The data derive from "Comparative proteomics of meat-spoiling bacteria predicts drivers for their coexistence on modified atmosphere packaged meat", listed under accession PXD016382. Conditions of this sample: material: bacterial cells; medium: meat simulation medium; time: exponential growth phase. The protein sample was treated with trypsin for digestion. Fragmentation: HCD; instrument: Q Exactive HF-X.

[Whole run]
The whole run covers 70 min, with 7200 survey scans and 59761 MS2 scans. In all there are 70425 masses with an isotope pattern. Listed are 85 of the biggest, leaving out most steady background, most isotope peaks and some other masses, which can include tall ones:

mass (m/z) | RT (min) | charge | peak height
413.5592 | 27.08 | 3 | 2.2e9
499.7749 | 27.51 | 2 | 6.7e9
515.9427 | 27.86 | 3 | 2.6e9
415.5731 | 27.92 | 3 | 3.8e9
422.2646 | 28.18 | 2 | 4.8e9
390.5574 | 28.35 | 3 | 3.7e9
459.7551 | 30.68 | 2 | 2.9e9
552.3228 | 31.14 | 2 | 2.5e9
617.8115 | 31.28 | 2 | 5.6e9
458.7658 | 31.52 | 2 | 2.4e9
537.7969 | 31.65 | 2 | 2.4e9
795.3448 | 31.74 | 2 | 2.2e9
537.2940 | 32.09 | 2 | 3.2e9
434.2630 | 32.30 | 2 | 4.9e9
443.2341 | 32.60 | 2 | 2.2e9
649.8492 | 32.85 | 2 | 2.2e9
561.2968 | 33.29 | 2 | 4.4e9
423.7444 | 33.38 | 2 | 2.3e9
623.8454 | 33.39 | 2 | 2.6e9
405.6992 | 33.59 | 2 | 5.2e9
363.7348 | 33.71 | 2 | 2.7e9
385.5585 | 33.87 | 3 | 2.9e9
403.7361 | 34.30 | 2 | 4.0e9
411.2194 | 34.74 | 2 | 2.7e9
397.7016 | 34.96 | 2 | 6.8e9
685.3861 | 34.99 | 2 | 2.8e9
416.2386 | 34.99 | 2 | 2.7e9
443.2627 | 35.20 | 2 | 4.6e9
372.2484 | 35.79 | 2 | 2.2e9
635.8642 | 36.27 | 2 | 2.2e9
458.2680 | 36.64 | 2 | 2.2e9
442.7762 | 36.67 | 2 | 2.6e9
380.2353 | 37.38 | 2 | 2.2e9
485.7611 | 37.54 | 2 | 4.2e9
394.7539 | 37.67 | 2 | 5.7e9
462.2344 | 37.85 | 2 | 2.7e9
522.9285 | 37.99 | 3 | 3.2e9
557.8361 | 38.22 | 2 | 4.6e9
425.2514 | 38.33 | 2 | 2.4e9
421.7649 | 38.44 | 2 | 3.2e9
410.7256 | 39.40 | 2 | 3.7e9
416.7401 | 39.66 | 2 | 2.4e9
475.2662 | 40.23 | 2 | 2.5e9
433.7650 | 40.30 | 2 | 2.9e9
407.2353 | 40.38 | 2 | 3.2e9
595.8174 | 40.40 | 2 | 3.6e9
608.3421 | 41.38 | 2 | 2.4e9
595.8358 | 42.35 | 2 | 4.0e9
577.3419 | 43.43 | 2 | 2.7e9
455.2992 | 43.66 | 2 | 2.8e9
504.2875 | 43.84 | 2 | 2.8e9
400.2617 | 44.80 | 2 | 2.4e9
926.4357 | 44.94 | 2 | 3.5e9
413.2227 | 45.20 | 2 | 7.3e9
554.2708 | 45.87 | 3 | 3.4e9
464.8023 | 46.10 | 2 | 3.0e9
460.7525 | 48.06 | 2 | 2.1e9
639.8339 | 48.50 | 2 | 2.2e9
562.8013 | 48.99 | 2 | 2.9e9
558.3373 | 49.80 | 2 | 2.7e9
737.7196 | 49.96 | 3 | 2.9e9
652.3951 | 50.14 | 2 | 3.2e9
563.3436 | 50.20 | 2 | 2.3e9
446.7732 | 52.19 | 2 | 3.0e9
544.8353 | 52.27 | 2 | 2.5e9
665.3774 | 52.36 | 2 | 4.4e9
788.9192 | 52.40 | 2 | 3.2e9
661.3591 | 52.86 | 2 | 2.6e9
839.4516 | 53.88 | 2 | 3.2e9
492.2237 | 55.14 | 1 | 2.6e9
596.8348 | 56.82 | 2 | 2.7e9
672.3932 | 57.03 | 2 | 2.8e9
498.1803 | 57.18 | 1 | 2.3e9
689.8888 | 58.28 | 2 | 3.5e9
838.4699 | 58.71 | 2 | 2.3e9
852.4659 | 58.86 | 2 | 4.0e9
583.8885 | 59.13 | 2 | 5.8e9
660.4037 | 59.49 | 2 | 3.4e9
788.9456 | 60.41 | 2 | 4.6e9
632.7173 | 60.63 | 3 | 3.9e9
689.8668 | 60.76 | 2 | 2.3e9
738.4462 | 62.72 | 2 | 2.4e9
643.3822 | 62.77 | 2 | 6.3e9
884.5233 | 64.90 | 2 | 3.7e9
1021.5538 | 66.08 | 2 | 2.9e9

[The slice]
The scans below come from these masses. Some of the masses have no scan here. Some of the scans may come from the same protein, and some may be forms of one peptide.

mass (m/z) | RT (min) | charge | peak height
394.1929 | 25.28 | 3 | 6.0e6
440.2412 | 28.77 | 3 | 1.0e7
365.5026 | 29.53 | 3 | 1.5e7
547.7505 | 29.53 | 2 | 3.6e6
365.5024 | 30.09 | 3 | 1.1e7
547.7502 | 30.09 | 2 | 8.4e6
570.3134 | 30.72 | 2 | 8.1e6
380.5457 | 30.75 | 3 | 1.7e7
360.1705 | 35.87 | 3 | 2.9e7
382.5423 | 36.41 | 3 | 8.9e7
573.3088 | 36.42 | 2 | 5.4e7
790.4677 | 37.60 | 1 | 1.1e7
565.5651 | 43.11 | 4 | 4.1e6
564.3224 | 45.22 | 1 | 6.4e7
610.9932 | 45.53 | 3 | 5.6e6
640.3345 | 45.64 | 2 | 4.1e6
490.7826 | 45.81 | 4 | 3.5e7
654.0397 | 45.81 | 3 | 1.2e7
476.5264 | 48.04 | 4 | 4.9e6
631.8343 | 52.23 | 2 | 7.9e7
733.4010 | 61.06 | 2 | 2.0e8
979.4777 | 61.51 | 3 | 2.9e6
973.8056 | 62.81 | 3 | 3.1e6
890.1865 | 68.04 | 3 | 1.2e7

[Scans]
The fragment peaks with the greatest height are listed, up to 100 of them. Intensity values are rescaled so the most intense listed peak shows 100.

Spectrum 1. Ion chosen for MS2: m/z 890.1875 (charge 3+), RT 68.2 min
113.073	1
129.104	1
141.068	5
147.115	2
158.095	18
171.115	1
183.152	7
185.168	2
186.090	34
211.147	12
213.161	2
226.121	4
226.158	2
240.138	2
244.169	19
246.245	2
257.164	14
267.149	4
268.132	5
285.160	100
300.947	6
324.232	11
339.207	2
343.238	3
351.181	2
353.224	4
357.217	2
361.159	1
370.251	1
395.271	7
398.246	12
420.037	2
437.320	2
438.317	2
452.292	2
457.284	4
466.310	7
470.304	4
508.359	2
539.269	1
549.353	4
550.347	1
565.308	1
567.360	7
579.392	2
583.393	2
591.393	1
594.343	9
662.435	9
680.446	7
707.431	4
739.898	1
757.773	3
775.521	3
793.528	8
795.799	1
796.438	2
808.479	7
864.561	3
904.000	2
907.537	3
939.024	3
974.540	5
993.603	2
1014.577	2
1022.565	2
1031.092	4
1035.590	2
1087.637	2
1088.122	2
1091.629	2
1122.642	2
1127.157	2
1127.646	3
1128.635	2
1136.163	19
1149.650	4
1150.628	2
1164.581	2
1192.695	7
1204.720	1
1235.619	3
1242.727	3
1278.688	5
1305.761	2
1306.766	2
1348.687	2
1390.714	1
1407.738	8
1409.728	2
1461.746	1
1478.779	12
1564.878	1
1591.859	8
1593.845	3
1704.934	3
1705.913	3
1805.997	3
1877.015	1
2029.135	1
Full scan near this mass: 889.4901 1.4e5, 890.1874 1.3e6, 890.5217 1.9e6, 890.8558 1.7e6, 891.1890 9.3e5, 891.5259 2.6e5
Leading candidate: NAVLPIIAATLLAEENQVTLHNVPK (prob. 0.99)
From: UDP-N-acetylglucosamine 1-carboxyvinyltransferase (murA, A0A1D2JY01)
Assigned peaks: 129.104 (y1-H2O); 147.115 (y1); 158.095 (a2); 171.115 (int AV); 183.152 (int LP-CO); 185.168 (int VL-CO); 186.090 (b2); 211.147 (int LP); 213.161 (int VL); 226.158 (y2-H2O); 244.169 (y2); 257.164 (a3); 267.149 (b3-H2O); 268.132 (b3-NH3); 285.160 (b3); 324.232 (int LPI); 343.238 (y3); 351.181 (int HNV); 357.217 (int IAAT); 370.251 (a4); 395.271 (int PIIA); 398.246 (b4); 437.320 (int LPII); 457.284 (y4); 466.310 (int PIIAA); 567.360 (int PIIAAT); 594.343 (y5); 707.431 (y6); 739.898 (y13^2+); 796.438 (y14^2+); 808.479 (y7); 907.537 (y8); 939.024 (y17^2+); 974.540 (y18^2+); 1022.565 (y19-NH3^2+); 1031.092 (y19^2+); 1087.637 (y20^2+); 1127.157 (y21-H2O^2+); 1127.646 (y21-NH3^2+); 1136.163 (y21^2+); 1149.650 (y10); 1192.695 (y22^2+); 1278.688 (y11); 1390.714 (y12-NH3); 1407.738 (y12); 1461.746 (y13-NH3); 1478.779 (y13); 1591.859 (y14); 1704.934 (y15); 1805.997 (y16); 1877.015 (y17)

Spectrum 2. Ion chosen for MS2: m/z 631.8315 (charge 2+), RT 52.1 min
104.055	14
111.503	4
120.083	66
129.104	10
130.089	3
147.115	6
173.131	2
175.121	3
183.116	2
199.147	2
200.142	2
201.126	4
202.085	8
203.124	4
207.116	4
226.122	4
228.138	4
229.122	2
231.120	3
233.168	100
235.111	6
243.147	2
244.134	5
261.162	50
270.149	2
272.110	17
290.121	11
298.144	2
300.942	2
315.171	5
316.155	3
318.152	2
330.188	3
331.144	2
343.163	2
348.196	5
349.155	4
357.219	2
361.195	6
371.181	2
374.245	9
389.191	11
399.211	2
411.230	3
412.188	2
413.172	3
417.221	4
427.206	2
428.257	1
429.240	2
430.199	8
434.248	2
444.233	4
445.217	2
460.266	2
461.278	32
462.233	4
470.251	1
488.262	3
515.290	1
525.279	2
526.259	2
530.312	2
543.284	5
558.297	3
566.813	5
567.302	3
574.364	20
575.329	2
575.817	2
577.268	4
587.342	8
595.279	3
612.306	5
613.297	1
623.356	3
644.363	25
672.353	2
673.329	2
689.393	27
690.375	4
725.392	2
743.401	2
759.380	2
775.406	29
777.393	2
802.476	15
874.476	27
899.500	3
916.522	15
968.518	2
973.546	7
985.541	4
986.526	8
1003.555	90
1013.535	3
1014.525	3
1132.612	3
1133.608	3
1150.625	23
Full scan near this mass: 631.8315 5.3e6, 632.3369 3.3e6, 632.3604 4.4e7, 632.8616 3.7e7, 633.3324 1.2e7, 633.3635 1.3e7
Leading candidate: ASMVVMGPMLAR (prob. 0.99)
From: UDP-N-acetylglucosamine 1-carboxyvinyltransferase (murA, A0A1D2JY01)
Assigned peaks: 104.055 (Imm-M); 175.121 (y1); 272.110 (b3-H2O); 290.121 (b3); 361.195 (a4); 371.181 (b4-H2O); 389.191 (b4); 460.266 (a5); 470.251 (b5-H2O); 488.262 (b5); 587.342 (y5); 644.363 (y6); 775.406 (y7); 874.476 (y8); 973.546 (y9)
Further peaks fit a co-eluting peptide: IFSNLDISLNK, 2+, precursor 632.36. Ions: 147.115 (y1); 261.162 (b2); 348.196 (b3); 374.245 (y3); 461.278 (y4); 574.364 (y5); 575.329 (b5); 689.393 (y6); 802.476 (y7); 916.522 (y8); 1003.555 (b9); 1150.625 (y10)

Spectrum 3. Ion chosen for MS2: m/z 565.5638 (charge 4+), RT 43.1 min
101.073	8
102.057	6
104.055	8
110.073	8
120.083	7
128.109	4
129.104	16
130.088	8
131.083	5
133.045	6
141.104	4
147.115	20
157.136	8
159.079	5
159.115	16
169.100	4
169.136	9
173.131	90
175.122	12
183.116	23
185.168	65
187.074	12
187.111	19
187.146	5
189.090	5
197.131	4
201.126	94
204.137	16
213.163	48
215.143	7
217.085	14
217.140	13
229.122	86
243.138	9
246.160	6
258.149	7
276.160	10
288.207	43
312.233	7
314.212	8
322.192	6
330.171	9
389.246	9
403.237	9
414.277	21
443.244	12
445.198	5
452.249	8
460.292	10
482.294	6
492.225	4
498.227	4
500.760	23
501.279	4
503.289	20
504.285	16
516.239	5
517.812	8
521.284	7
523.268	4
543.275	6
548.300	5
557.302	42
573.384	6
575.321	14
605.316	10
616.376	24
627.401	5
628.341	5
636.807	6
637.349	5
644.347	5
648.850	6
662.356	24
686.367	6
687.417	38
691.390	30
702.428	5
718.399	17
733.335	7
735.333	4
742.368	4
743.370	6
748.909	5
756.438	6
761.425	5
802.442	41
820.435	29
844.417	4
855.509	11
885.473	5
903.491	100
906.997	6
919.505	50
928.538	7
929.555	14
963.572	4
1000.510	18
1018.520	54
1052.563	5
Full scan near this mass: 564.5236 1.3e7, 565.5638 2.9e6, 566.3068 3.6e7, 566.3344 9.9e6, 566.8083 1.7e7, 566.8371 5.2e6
Leading candidate: TVIMN[Deamidated]GRKPLQGAEVSATDLR with an M+2 precursor (prob. 0.85)
From: UDP-N-acetylglucosamine 1-carboxyvinyltransferase (murA, A0A1D2JY01)
Assigned peaks: 101.073 (Imm-Q); 102.057 (Imm-E); 104.055 (Imm-M); 173.131 (a2); 175.122 (y1); 183.116 (b2-H2O); 201.126 (b2); 258.149 (int VSA); 288.207 (y2); 314.212 (b3); 330.171 (int TDL); 403.237 (y3); 500.760 (y10-H2O^2+); 504.285 (y4); 575.321 (y5); 644.347 (y6-H2O); 662.356 (y6); 748.909 (b14^2+); 761.425 (y7); 906.997 (y17^2+)

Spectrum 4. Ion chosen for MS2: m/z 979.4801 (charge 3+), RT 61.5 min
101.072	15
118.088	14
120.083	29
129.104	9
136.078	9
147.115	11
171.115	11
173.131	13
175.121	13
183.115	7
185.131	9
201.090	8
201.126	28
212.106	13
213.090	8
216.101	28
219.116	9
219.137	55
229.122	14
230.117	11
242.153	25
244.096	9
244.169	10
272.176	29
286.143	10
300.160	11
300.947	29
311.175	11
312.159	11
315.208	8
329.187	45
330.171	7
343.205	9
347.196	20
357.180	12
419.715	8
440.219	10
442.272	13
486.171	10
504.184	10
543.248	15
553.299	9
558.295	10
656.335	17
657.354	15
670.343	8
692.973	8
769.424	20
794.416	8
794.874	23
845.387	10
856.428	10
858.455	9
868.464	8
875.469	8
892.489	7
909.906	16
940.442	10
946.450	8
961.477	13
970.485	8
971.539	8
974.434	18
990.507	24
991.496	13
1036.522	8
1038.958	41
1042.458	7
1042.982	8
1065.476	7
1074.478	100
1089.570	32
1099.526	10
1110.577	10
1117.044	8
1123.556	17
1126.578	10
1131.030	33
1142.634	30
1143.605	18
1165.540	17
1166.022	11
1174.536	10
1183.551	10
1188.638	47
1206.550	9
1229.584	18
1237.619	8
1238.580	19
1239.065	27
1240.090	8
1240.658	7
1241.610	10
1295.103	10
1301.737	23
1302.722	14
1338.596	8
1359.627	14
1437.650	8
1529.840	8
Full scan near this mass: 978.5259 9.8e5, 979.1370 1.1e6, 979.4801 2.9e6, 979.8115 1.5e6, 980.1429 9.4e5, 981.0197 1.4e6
Leading candidate: DLGATIHRFDDEAM[Oxidation]TEEEAISQLQTV with an M+1 precursor (prob. 0.80); else DLGATIHRFDDEAM[Oxidation]TEEEAISQ[Deamidated]LQTV (prob. 0.20)
A deamidated peptide is hard to tell from a heavier isotope of the unmodified one.
From: UDP-N-acetylglucosamine 1-carboxyvinyltransferase (murA, A0A1D2JY01)
Assigned peaks (best match): 101.072 (Imm-Q); 118.088 (y1); 120.083 (Imm-F); 201.126 (a2); 212.106 (int GAT-H2O); 219.137 (y2); 229.122 (b2); 230.117 (int GAT); 242.153 (int LGA); 286.143 (b3); 329.187 (y3-H2O); 330.171 (y3-NH3); 347.196 (y3); 357.180 (b4); 440.219 (b5-H2O); 442.272 (y4-H2O); 553.299 (b6-H2O); 794.874 (b14^2+); 845.387 (b15^2+); 909.906 (b16^2+); 974.434 (b17^2+); 1038.958 (b18^2+); 1065.476 (b19-H2O^2+); 1074.478 (b19^2+); 1126.578 (b10); 1165.540 (b21-H2O^2+); 1166.022 (b21-NH3^2+); 1174.536 (b21^2+); 1241.610 (b11); 1295.103 (b23^2+)

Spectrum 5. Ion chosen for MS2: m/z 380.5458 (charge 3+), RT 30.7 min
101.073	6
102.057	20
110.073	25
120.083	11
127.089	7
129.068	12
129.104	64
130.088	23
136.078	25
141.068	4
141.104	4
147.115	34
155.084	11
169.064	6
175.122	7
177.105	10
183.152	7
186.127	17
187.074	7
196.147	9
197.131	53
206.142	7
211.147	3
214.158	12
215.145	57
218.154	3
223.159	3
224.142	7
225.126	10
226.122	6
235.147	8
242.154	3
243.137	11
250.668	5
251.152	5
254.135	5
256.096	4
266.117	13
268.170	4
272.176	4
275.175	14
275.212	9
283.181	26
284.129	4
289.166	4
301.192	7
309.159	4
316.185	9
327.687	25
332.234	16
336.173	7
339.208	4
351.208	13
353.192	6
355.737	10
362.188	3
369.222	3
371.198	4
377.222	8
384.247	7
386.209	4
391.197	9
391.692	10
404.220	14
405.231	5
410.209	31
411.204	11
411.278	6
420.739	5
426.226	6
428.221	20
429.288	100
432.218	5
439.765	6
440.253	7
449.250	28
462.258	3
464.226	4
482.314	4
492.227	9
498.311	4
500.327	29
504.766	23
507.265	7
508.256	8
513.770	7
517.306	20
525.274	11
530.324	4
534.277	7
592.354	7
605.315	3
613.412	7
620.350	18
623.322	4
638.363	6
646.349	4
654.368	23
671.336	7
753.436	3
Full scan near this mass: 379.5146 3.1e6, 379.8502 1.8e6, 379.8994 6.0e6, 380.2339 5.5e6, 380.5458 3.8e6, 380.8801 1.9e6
Leading candidate: LEGSVHIEGAK (prob. 0.99)
From: UDP-N-acetylglucosamine 1-carboxyvinyltransferase (murA, A0A1D2JY01)
Assigned peaks: 102.057 (Imm-E); 110.073 (Imm-H); 129.104 (y1-H2O); 130.088 (y1-NH3); 147.115 (y1); 215.145 (a2); 218.154 (y2); 225.126 (b2-H2O); 243.137 (b2); 275.175 (y3); 327.687 (y6^2+); 377.222 (y7^2+); 386.209 (y4-H2O); 404.220 (y4); 420.739 (y8^2+); 449.250 (y9^2+); 504.766 (y10-H2O^2+); 513.770 (y10^2+); 517.306 (y5); 605.315 (b6-H2O); 623.322 (b6); 654.368 (y6); 753.436 (y7)
Further peaks fit a co-eluting peptide: QIEGPLAPGKK, 3+, precursor 379.90. Ions: 242.154 (b2); 275.212 (y2); 332.234 (y3); 371.198 (b3); 428.221 (b4); 429.288 (y4); 500.327 (y5); 525.274 (b5); 613.412 (y6); 638.363 (b6)

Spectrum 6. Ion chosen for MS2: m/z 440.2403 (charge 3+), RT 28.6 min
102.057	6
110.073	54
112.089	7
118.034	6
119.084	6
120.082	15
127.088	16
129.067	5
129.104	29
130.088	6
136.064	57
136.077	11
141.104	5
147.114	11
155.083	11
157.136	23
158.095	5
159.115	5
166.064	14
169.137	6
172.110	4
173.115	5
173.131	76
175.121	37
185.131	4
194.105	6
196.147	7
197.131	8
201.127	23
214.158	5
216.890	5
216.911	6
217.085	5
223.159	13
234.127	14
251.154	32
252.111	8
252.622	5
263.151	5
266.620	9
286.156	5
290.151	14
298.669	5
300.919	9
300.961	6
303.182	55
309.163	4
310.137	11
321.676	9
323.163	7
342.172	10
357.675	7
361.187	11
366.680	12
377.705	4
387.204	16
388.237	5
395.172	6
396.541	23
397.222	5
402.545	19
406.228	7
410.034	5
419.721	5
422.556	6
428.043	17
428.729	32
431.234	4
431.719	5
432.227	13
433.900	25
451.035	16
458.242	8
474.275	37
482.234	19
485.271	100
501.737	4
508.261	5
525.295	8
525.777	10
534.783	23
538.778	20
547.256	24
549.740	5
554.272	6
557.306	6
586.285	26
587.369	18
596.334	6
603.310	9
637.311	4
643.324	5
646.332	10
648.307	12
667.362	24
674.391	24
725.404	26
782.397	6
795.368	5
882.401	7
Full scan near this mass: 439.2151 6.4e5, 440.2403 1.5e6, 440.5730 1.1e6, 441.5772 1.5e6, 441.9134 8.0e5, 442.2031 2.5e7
Leading candidate: LHGAEHSIIADR (prob. 0.99)
From: UDP-N-acetylglucosamine 1-carboxyvinyltransferase (murA, A0A1D2JY01)
Assigned peaks: 102.057 (Imm-E); 110.073 (Imm-H); 112.089 (Imm-R-NH3); 158.095 (y1-NH3); 175.121 (y1); 223.159 (a2); 251.154 (b2); 290.151 (y2); 323.163 (b6^2+); 357.675 (b7-H2O^2+); 361.187 (y3); 366.680 (b7^2+); 395.172 (int HGAE); 397.222 (y7-H2O^2+); 402.545 (y11^3+); 406.228 (y7^2+); 474.275 (y4); 508.261 (b5); 525.777 (y10-H2O^2+); 534.783 (y10^2+); 587.369 (y5); 603.310 (y11^2+); 674.391 (y6)

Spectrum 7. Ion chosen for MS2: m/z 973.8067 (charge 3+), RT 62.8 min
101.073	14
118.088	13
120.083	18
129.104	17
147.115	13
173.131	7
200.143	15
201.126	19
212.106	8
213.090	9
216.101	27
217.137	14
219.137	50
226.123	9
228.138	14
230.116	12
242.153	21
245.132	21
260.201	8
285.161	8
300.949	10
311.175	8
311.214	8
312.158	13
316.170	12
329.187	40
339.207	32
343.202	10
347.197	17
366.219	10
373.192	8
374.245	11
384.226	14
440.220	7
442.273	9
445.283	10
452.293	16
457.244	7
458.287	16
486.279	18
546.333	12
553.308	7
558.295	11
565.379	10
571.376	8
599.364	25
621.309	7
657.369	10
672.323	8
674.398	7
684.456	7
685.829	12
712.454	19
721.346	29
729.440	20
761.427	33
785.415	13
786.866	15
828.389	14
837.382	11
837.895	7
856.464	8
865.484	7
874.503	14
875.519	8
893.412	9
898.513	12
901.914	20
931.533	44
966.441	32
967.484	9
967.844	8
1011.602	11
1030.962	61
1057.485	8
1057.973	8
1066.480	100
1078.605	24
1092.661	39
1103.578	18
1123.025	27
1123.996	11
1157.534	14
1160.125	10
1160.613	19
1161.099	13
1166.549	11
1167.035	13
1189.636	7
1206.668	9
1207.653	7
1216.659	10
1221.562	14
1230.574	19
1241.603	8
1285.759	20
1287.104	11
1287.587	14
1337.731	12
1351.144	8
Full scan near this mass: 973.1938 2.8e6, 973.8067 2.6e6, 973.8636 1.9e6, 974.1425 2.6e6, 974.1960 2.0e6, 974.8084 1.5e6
Leading candidate: DLGATIHRFDDEAMTEEEAISQLQTV (prob. 0.99)
From: UDP-N-acetylglucosamine 1-carboxyvinyltransferase (murA, A0A1D2JY01)
Assigned peaks: 101.073 (Imm-Q); 118.088 (y1); 120.083 (Imm-F); 201.126 (a2); 212.106 (int GAT-H2O); 219.137 (y2); 230.116 (int GAT); 242.153 (int LGA); 329.187 (y3-H2O); 343.202 (int LQT); 347.197 (y3); 440.220 (b5-H2O); 442.273 (y4-H2O); 457.244 (int SQLQ); 553.308 (b6-H2O); 621.309 (b11^2+); 657.369 (y6-H2O); 685.829 (b12^2+); 721.346 (b13^2+); 786.866 (b14^2+); 828.389 (b15-H2O^2+); 837.382 (b15^2+); 893.412 (b16-NH3^2+); 901.914 (b16^2+); 966.441 (b17^2+); 1030.962 (b18^2+); 1057.485 (b19-H2O^2+); 1057.973 (b19-NH3^2+); 1066.480 (b19^2+); 1123.025 (b20^2+); 1157.534 (b21-H2O^2+); 1166.549 (b21^2+); 1221.562 (b22-H2O^2+); 1230.574 (b22^2+); 1241.603 (b11); 1287.104 (b23^2+); 1351.144 (b24^2+)

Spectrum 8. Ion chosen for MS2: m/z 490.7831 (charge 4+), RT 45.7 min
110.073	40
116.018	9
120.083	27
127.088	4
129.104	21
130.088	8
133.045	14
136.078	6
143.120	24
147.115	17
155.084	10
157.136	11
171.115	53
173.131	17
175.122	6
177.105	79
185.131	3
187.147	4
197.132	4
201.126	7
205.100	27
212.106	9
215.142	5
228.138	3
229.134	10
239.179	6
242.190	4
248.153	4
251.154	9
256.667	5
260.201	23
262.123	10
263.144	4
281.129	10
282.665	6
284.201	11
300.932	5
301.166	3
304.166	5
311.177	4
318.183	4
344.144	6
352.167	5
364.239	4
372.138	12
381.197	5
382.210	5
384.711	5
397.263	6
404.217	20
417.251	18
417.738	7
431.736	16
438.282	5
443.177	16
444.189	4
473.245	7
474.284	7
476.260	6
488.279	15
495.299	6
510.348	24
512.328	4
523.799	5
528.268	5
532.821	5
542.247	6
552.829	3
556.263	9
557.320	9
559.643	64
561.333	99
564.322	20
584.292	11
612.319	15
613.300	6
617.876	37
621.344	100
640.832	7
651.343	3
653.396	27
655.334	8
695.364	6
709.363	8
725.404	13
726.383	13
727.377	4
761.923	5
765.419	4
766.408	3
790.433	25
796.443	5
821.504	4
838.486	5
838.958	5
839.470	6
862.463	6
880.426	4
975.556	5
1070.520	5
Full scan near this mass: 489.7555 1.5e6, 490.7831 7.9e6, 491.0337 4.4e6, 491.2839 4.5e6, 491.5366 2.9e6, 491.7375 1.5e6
Leading candidate: VALPGGC[Carbamidomethyl]AIGSRPVDLHLK (prob. 0.99)
From: UDP-N-acetylglucosamine 1-carboxyvinyltransferase (murA, A0A1D2JY01)
Assigned peaks: 110.073 (Imm-H); 129.104 (y1-H2O); 130.088 (y1-NH3); 133.045 (Imm-C(cam)); 143.120 (a2); 147.115 (y1); 171.115 (b2); 212.106 (int PGG); 242.190 (y2-H2O); 260.201 (y2); 284.201 (b3); 301.166 (int GSR); 364.239 (int LHL); 372.138 (int PGGC[Carbamidomethyl]); 397.263 (y3); 438.282 (b5); 443.177 (int PGGC[Carbamidomethyl]A); 495.299 (b6); 510.348 (y4); 532.821 (y9^2+); 556.263 (int PGGC[Carbamidomethyl]AI); 559.643 (y16^3+); 561.333 (y10^2+); 617.876 (y11^2+); 653.396 (y12^2+); 655.334 (b7); 761.923 (y14^2+); 790.433 (y15^2+); 821.504 (y7); 838.958 (y16^2+)

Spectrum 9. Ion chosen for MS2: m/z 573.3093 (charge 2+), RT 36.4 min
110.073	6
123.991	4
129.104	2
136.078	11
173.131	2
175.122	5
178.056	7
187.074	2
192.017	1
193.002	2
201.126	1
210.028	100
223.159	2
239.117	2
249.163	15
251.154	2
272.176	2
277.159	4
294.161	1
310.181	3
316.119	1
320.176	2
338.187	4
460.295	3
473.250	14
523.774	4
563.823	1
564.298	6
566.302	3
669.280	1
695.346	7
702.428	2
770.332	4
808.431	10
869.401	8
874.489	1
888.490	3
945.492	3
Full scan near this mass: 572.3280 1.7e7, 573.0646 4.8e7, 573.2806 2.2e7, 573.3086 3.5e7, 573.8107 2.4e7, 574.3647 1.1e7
Leading candidate: VTHLEYLDR (prob. 0.99)
From: UDP-N-acetylglucosamine 1-carboxyvinyltransferase (murA, A0A1D2JY01)
Assigned peaks: 110.073 (Imm-H); 136.078 (Imm-Y); 173.131 (a2); 175.122 (y1); 201.126 (b2); 320.176 (b3-H2O); 338.187 (b3); 473.250 (y7^2+); 523.774 (y8^2+); 566.302 (y4); 695.346 (y5); 808.431 (y6); 945.492 (y7)

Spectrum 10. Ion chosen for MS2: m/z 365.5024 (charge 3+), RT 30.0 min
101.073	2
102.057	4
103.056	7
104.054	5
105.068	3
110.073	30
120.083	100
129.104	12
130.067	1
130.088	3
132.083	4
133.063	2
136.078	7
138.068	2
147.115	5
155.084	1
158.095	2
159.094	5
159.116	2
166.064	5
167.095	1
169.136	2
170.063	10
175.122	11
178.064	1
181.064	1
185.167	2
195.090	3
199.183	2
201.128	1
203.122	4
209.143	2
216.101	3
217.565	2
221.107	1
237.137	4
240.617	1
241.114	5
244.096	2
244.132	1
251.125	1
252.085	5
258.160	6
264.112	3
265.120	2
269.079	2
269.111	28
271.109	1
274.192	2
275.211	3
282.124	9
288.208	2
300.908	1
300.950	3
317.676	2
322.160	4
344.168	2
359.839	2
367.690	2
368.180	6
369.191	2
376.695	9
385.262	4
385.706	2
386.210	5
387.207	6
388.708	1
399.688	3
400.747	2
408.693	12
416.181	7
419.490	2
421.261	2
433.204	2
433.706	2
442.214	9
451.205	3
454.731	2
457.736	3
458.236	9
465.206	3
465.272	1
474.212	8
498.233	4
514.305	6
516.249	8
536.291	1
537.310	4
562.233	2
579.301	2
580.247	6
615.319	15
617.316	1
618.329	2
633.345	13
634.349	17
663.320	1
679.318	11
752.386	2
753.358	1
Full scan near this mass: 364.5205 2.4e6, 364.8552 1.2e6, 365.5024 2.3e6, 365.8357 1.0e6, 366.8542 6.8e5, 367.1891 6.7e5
Leading candidate: FMHVEEM[Oxidation]R (prob. 0.99)
From: UDP-N-acetylglucosamine 1-carboxyvinyltransferase (murA, A0A1D2JY01)
Assigned peaks: 102.057 (Imm-E); 104.054 (Imm-M); 110.073 (Imm-H); 120.083 (Imm-F); 158.095 (y1-NH3); 175.122 (y1); 251.125 (a2); 258.160 (y2-CH4SO); 322.160 (y2); 344.168 (parent-CH4SO^3+); 368.180 (int MHV); 376.695 (y6-CH4SO^2+); 387.207 (y3-CH4SO); 399.688 (y6-H2O^2+); 408.693 (y6^2+); 416.181 (b3); 442.214 (y7-CH4SO^2+); 451.205 (y3); 465.206 (y7-H2O^2+); 474.212 (y7^2+); 516.249 (y4-CH4SO); 562.233 (y4-H2O); 580.247 (y4); 615.319 (y5-CH4SO); 679.318 (y5)

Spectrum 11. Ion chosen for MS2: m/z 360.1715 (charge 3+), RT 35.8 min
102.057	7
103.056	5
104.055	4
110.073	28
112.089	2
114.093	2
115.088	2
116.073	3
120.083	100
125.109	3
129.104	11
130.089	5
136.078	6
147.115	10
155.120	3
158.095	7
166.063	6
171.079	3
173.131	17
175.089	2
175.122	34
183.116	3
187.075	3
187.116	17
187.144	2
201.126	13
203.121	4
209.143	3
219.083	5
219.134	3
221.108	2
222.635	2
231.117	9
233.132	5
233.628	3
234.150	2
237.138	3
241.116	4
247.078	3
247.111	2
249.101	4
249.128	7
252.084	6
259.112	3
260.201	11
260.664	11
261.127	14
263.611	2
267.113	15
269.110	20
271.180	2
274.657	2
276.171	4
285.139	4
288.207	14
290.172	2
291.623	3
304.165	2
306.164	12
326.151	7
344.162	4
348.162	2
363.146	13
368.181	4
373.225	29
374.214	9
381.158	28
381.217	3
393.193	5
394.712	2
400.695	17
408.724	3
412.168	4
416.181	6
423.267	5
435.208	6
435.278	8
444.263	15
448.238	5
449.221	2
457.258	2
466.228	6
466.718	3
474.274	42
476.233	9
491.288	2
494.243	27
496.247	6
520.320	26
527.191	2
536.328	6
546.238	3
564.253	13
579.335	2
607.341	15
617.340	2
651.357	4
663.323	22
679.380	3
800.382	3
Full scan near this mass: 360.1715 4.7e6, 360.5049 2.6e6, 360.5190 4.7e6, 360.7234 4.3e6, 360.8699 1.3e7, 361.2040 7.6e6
Compared with scan 10, the neutral mass is about 15.99 Da lighter. Shared peaks include that scan's b3 and y1. Moved by the same mass, divided by the ion's charge: scan 10's y2 to 306.164, y3 to 435.208, y4 to 564.253, y5 to 663.323, y6^2+ to 400.695.
Leading candidate: FMHVEEMR (prob. 0.99)
From: UDP-N-acetylglucosamine 1-carboxyvinyltransferase (murA, A0A1D2JY01)
Assigned peaks: 102.057 (Imm-E); 104.055 (Imm-M); 110.073 (Imm-H); 112.089 (Imm-R-NH3); 120.083 (Imm-F); 158.095 (y1-NH3); 175.122 (y1); 306.164 (y2); 368.181 (int MHV); 400.695 (y6^2+); 416.181 (b3); 435.208 (y3); 546.238 (y4-H2O); 564.253 (y4); 663.323 (y5); 800.382 (y6)

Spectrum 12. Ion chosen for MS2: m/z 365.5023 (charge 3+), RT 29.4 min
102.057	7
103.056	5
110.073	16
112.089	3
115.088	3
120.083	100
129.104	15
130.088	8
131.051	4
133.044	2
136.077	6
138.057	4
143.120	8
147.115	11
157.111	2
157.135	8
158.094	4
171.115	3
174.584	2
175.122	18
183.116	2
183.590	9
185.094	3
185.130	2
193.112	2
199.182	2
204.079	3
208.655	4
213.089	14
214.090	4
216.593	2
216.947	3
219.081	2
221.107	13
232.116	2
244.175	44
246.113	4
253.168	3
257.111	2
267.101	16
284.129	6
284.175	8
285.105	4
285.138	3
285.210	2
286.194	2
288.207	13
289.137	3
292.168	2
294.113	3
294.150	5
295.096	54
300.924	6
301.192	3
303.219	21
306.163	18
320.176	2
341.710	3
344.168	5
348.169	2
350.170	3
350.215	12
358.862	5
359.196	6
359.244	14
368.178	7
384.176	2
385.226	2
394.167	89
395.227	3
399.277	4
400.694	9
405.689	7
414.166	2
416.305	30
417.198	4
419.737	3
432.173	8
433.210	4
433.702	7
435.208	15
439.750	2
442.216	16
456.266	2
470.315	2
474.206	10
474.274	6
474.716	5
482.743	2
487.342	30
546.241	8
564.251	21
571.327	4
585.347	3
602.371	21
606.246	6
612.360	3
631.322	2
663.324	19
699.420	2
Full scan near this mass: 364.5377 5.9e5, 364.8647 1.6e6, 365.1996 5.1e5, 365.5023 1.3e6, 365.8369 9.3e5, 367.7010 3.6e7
Compared with scan 11, the neutral mass is about 15.99 Da heavier. Recurring here: scan 11's y1, y2, y3, y4, y5 and y6^2+. Moved by the same mass: that scan's b3 to 432.173.
Leading candidate: FM[Oxidation]HVEEMR (prob. 0.99)
From: UDP-N-acetylglucosamine 1-carboxyvinyltransferase (murA, A0A1D2JY01)
Assigned peaks: 102.057 (Imm-E); 110.073 (Imm-H); 112.089 (Imm-R-NH3); 120.083 (Imm-F); 157.111 (y1-H2O); 158.094 (y1-NH3); 175.122 (y1); 216.593 (b3^2+); 289.137 (y2-NH3); 306.163 (y2); 344.168 (parent-CH4SO^3+); 368.178 (b3-CH4SO); 384.176 (int M[Oxidation]HV); 400.694 (y6^2+); 414.166 (b3-H2O); 417.198 (y3-H2O); 432.173 (b3); 435.208 (y3); 442.216 (y7-CH4SO^2+); 474.206 (y7^2+); 546.241 (y4-H2O); 564.251 (y4); 663.324 (y5)

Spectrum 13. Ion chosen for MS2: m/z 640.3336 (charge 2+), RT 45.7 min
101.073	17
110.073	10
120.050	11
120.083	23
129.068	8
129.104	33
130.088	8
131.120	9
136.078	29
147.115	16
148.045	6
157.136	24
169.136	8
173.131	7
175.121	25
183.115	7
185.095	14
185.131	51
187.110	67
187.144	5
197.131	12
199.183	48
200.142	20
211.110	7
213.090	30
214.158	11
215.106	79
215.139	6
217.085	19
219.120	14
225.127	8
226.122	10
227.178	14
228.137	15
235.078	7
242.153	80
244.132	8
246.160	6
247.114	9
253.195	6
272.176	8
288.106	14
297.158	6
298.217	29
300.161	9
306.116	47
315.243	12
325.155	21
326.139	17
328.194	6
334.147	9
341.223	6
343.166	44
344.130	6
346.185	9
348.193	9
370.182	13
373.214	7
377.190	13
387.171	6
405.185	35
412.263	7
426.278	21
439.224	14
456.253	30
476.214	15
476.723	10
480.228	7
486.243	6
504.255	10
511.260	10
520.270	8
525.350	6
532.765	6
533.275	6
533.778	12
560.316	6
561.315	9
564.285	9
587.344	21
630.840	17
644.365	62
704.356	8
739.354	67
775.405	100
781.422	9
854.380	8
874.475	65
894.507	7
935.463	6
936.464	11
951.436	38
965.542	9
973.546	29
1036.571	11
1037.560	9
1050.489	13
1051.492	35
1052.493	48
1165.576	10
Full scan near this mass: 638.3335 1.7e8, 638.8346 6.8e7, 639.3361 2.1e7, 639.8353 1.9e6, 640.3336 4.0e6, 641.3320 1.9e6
Leading candidate: ASM[Oxidation]VVMGPMLAR with an M+1 precursor (prob. 0.99)
From: UDP-N-acetylglucosamine 1-carboxyvinyltransferase (murA, A0A1D2JY01)
Assigned peaks: 175.121 (y1); 246.160 (y2); 288.106 (b3-H2O); 306.116 (b3); 334.147 (int SM[Oxidation]V); 346.185 (int M[Oxidation]VV); 377.190 (a4); 387.171 (b4-H2O); 405.185 (b4); 486.243 (b5-H2O); 504.255 (b5); 587.344 (y5); 644.365 (y6); 775.405 (y7); 874.475 (y8); 973.546 (y9)

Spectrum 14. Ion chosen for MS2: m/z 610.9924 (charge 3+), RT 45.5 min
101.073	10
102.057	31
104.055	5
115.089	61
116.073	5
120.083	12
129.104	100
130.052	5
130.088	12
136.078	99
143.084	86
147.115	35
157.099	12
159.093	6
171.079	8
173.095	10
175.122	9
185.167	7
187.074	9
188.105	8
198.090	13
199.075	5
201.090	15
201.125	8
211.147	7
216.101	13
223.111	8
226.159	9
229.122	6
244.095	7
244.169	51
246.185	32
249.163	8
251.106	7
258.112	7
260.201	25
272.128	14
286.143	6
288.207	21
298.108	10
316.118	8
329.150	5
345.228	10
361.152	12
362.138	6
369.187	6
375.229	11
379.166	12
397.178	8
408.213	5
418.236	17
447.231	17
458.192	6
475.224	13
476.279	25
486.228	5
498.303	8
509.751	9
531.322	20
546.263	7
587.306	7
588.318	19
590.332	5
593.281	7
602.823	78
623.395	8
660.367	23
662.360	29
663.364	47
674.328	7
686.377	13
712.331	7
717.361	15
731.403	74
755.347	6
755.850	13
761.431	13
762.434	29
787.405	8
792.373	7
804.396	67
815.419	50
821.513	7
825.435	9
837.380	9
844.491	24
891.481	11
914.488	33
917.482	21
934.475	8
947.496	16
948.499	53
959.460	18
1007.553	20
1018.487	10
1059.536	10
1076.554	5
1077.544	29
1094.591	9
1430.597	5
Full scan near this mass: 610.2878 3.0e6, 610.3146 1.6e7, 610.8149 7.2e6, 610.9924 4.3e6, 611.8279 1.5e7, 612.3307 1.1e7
Leading candidate: LREMGVEVISENEGLR (prob. 0.99)
From: UDP-N-acetylglucosamine 1-carboxyvinyltransferase (murA, A0A1D2JY01)
Assigned peaks: 102.057 (Imm-E); 104.055 (Imm-M); 175.122 (y1); 288.207 (y2); 345.228 (y3); 408.213 (b7^2+); 587.306 (b5); 588.318 (y5); 686.377 (b6); 717.361 (y6); 804.396 (y7); 815.419 (b7); 914.488 (b8); 917.482 (y8)
Further peaks fit a co-eluting peptide: AAEGEVWTDLK, 2+, precursor 609.81. Ions: 143.084 (b2); 147.115 (y1); 260.201 (y2); 272.128 (b3); 329.150 (b4); 375.229 (y3); 458.192 (b5); 476.279 (y4); 662.360 (y5); 761.431 (y6); 947.496 (y8)

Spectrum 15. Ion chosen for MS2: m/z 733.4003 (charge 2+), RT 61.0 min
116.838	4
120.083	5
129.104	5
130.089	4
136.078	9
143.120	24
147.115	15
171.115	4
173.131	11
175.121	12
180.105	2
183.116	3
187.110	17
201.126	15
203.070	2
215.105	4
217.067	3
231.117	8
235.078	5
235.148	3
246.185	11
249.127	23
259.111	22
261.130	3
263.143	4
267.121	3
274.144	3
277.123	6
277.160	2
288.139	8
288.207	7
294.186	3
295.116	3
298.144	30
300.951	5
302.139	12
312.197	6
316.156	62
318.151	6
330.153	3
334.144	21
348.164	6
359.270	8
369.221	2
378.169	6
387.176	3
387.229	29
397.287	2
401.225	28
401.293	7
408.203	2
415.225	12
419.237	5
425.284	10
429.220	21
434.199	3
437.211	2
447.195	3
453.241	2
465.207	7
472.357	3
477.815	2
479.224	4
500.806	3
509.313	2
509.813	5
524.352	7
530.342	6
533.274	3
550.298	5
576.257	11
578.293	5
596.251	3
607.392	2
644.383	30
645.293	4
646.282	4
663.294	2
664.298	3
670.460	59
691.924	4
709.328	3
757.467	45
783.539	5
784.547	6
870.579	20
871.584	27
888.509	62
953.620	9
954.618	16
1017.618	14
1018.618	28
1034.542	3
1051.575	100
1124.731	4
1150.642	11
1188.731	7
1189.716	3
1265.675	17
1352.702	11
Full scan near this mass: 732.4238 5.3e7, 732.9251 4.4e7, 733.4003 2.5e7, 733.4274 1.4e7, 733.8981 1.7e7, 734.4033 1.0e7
Leading candidate: LSDVYMINELLR (prob. 0.99)
From: UDP-N-acetylglucosamine 1-carboxyvinyltransferase (murA, A0A1D2JY01)
Assigned peaks: 136.078 (Imm-Y); 173.131 (a2); 175.121 (y1); 183.116 (b2-H2O); 187.110 (int DV-CO); 201.126 (b2); 203.070 (int SD); 215.105 (int DV); 235.148 (int VY-CO); 263.143 (int VY); 267.121 (int YM-CO); 288.207 (y2); 295.116 (int YM); 298.144 (b3-H2O); 302.139 (int SDV); 316.156 (b3); 378.169 (int DVY); 387.229 (a4); 401.293 (y3); 408.203 (int YMI); 415.225 (b4); 465.207 (int SDVY); 530.342 (y4); 550.298 (a5); 578.293 (b5); 644.383 (y5); 709.328 (b6); 757.467 (y6); 888.509 (y7); 1034.542 (y8-NH3); 1051.575 (y8); 1150.642 (y9); 1265.675 (y10); 1352.702 (y11)
Further peaks fit a co-eluting peptide: EFGIM[Oxidation]SIPTLLVK, 2+, precursor 732.42. Ions: 147.115 (y1); 246.185 (y2); 277.123 (b2); 334.144 (b3); 359.270 (y3); 472.357 (y4); 670.460 (y6); 870.579 (y8); 1017.618 (y9)

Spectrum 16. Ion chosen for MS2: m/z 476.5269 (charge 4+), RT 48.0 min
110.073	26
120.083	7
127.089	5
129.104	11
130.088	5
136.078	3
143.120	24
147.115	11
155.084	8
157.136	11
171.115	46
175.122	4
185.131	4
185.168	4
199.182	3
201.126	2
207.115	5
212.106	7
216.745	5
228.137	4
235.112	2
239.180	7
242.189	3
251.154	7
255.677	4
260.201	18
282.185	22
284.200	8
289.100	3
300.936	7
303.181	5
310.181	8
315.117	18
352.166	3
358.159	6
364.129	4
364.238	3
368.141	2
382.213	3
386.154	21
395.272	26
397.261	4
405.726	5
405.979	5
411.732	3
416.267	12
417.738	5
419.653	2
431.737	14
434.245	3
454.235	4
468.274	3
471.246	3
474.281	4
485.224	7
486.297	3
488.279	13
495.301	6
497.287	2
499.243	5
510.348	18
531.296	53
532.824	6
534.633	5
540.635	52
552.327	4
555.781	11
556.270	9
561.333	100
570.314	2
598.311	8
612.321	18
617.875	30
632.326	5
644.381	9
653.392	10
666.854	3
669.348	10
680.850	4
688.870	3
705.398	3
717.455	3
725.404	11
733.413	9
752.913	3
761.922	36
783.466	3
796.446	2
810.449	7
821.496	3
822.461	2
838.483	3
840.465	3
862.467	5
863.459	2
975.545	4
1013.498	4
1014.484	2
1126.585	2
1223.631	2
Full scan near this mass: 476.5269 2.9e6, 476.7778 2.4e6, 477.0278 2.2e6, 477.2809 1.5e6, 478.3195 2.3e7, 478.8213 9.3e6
Relative to scan 8, this peptide measures about 57.02 Da lighter. The peaks in common include scan 8's y2, y3, y4, y7, y9^2+, y10^2+, y11^2+ and y12^2+. Shifted by that mass, divided by the ion's charge: scan 8's b7 to 598.311, y14^2+ to 733.413, y15^2+ to 761.922, y16^2+ to 810.449, y16^3+ to 540.635.
Leading candidate: VALPGGCAIGSRPVDLHLK (prob. 0.99)
From: UDP-N-acetylglucosamine 1-carboxyvinyltransferase (murA, A0A1D2JY01)
Assigned peaks: 110.073 (Imm-H); 127.089 (int PG-CO); 129.104 (y1-H2O); 130.088 (y1-NH3); 143.120 (a2); 147.115 (y1); 155.084 (int PG); 157.136 (int AL-CO); 171.115 (b2); 185.131 (int AL); 212.106 (int PGG); 242.189 (y2-H2O); 251.154 (int LH); 255.677 (y4^2+); 260.201 (y2); 282.185 (int ALP); 284.200 (b3); 289.100 (int GGCA); 315.117 (int PGGC); 364.238 (int LHL); 386.154 (int PGGCA); 397.261 (y3); 405.726 (y16^4+); 405.979 (y16^4+ iso1); 495.301 (b6); 499.243 (int PGGCAI); 510.348 (y4); 532.824 (y9^2+); 540.635 (y16^3+); 552.327 (y10-H2O^2+); 561.333 (y10^2+); 570.314 (a7); 598.311 (b7); 617.875 (y11^2+); 653.392 (y12^2+); 669.348 (b8); 688.870 (b15-NH3^2+); 733.413 (y14^2+); 752.913 (y15-H2O^2+); 761.922 (y15^2+); 810.449 (y16^2+); 821.496 (y7)

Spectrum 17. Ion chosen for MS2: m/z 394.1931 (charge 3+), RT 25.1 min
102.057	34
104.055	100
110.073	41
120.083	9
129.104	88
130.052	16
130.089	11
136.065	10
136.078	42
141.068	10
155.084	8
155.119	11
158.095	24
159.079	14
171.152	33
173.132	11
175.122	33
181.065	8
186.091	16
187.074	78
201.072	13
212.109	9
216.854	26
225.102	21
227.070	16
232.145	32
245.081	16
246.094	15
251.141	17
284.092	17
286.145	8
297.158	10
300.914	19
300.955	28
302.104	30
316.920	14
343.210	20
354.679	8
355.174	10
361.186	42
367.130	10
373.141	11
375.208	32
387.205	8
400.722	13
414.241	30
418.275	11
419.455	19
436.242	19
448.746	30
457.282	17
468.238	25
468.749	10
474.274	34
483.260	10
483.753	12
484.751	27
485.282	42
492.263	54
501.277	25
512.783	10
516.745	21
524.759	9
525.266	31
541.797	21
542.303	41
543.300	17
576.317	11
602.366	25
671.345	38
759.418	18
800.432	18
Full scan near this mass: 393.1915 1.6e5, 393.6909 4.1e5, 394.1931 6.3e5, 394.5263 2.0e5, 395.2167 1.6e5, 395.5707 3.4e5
Leading candidate: MNADM[Oxidation]KIEGR (prob. 0.99)
From: UDP-N-acetylglucosamine 1-carboxyvinyltransferase (murA, A0A1D2JY01)
Assigned peaks: 102.057 (Imm-E); 104.055 (Imm-M); 158.095 (y1-NH3); 175.122 (y1); 232.145 (y2); 246.094 (b2); 343.210 (y6-CH4SO^2+); 361.186 (y3); 375.208 (y6^2+); 436.242 (y8-CH4SO^2+); 468.238 (y8^2+); 474.274 (y4); 516.745 (y9-NH3^2+); 525.266 (y9^2+); 602.366 (y5)

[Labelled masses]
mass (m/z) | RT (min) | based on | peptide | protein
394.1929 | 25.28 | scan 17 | MNADM[Oxidation]KIEGR | murA
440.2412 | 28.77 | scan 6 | LHGAEHSIIADR | murA
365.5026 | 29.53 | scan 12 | FM[Oxidation]HVEEMR | murA
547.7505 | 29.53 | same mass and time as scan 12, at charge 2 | FM[Oxidation]HVEEMR | murA
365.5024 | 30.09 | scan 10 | FMHVEEM[Oxidation]R | murA
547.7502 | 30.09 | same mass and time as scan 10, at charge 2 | FMHVEEM[Oxidation]R | murA
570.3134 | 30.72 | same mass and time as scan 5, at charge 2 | LEGSVHIEGAK | murA
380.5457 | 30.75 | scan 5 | LEGSVHIEGAK | murA
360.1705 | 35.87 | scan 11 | FMHVEEMR | murA
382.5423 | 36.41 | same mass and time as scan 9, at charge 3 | VTHLEYLDR | murA
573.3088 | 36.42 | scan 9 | VTHLEYLDR | murA
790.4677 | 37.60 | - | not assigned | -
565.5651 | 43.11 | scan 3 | TVIMN[Deamidated]GRKPLQGAEVSATDLR with an M+2 precursor | murA
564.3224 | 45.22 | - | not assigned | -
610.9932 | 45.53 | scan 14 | LREMGVEVISENEGLR | murA
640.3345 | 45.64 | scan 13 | ASM[Oxidation]VVMGPMLAR with an M+1 precursor | murA
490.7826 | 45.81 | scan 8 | VALPGGC[Carbamidomethyl]AIGSRPVDLHLK | murA
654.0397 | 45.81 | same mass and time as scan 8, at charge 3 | VALPGGC[Carbamidomethyl]AIGSRPVDLHLK | murA
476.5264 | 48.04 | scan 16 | VALPGGCAIGSRPVDLHLK | murA
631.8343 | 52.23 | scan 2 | ASMVVMGPMLAR | murA
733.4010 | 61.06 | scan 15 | LSDVYMINELLR | murA
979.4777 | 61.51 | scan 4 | DLGATIHRFDDEAM[Oxidation]TEEEAISQLQTV with an M+1 precursor (uncertain) | murA
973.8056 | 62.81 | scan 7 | DLGATIHRFDDEAMTEEEAISQLQTV | murA
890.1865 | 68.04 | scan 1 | NAVLPIIAATLLAEENQVTLHNVPK | murA

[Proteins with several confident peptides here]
- Scans 1, 2, 3, 4, 5, 6, 7, 8, 9, 10, 11, 12, 13, 14, 15, 16 and 17: 12 peptides of UDP-N-acetylglucosamine 1-carboxyvinyltransferase (murA, A0A1D2JY01). These scans cover residues 12-59, 94-105, 111-129, 222-233, 267-282, 332-339, 341-371, 389-397 and 408-433 of its 433 residues.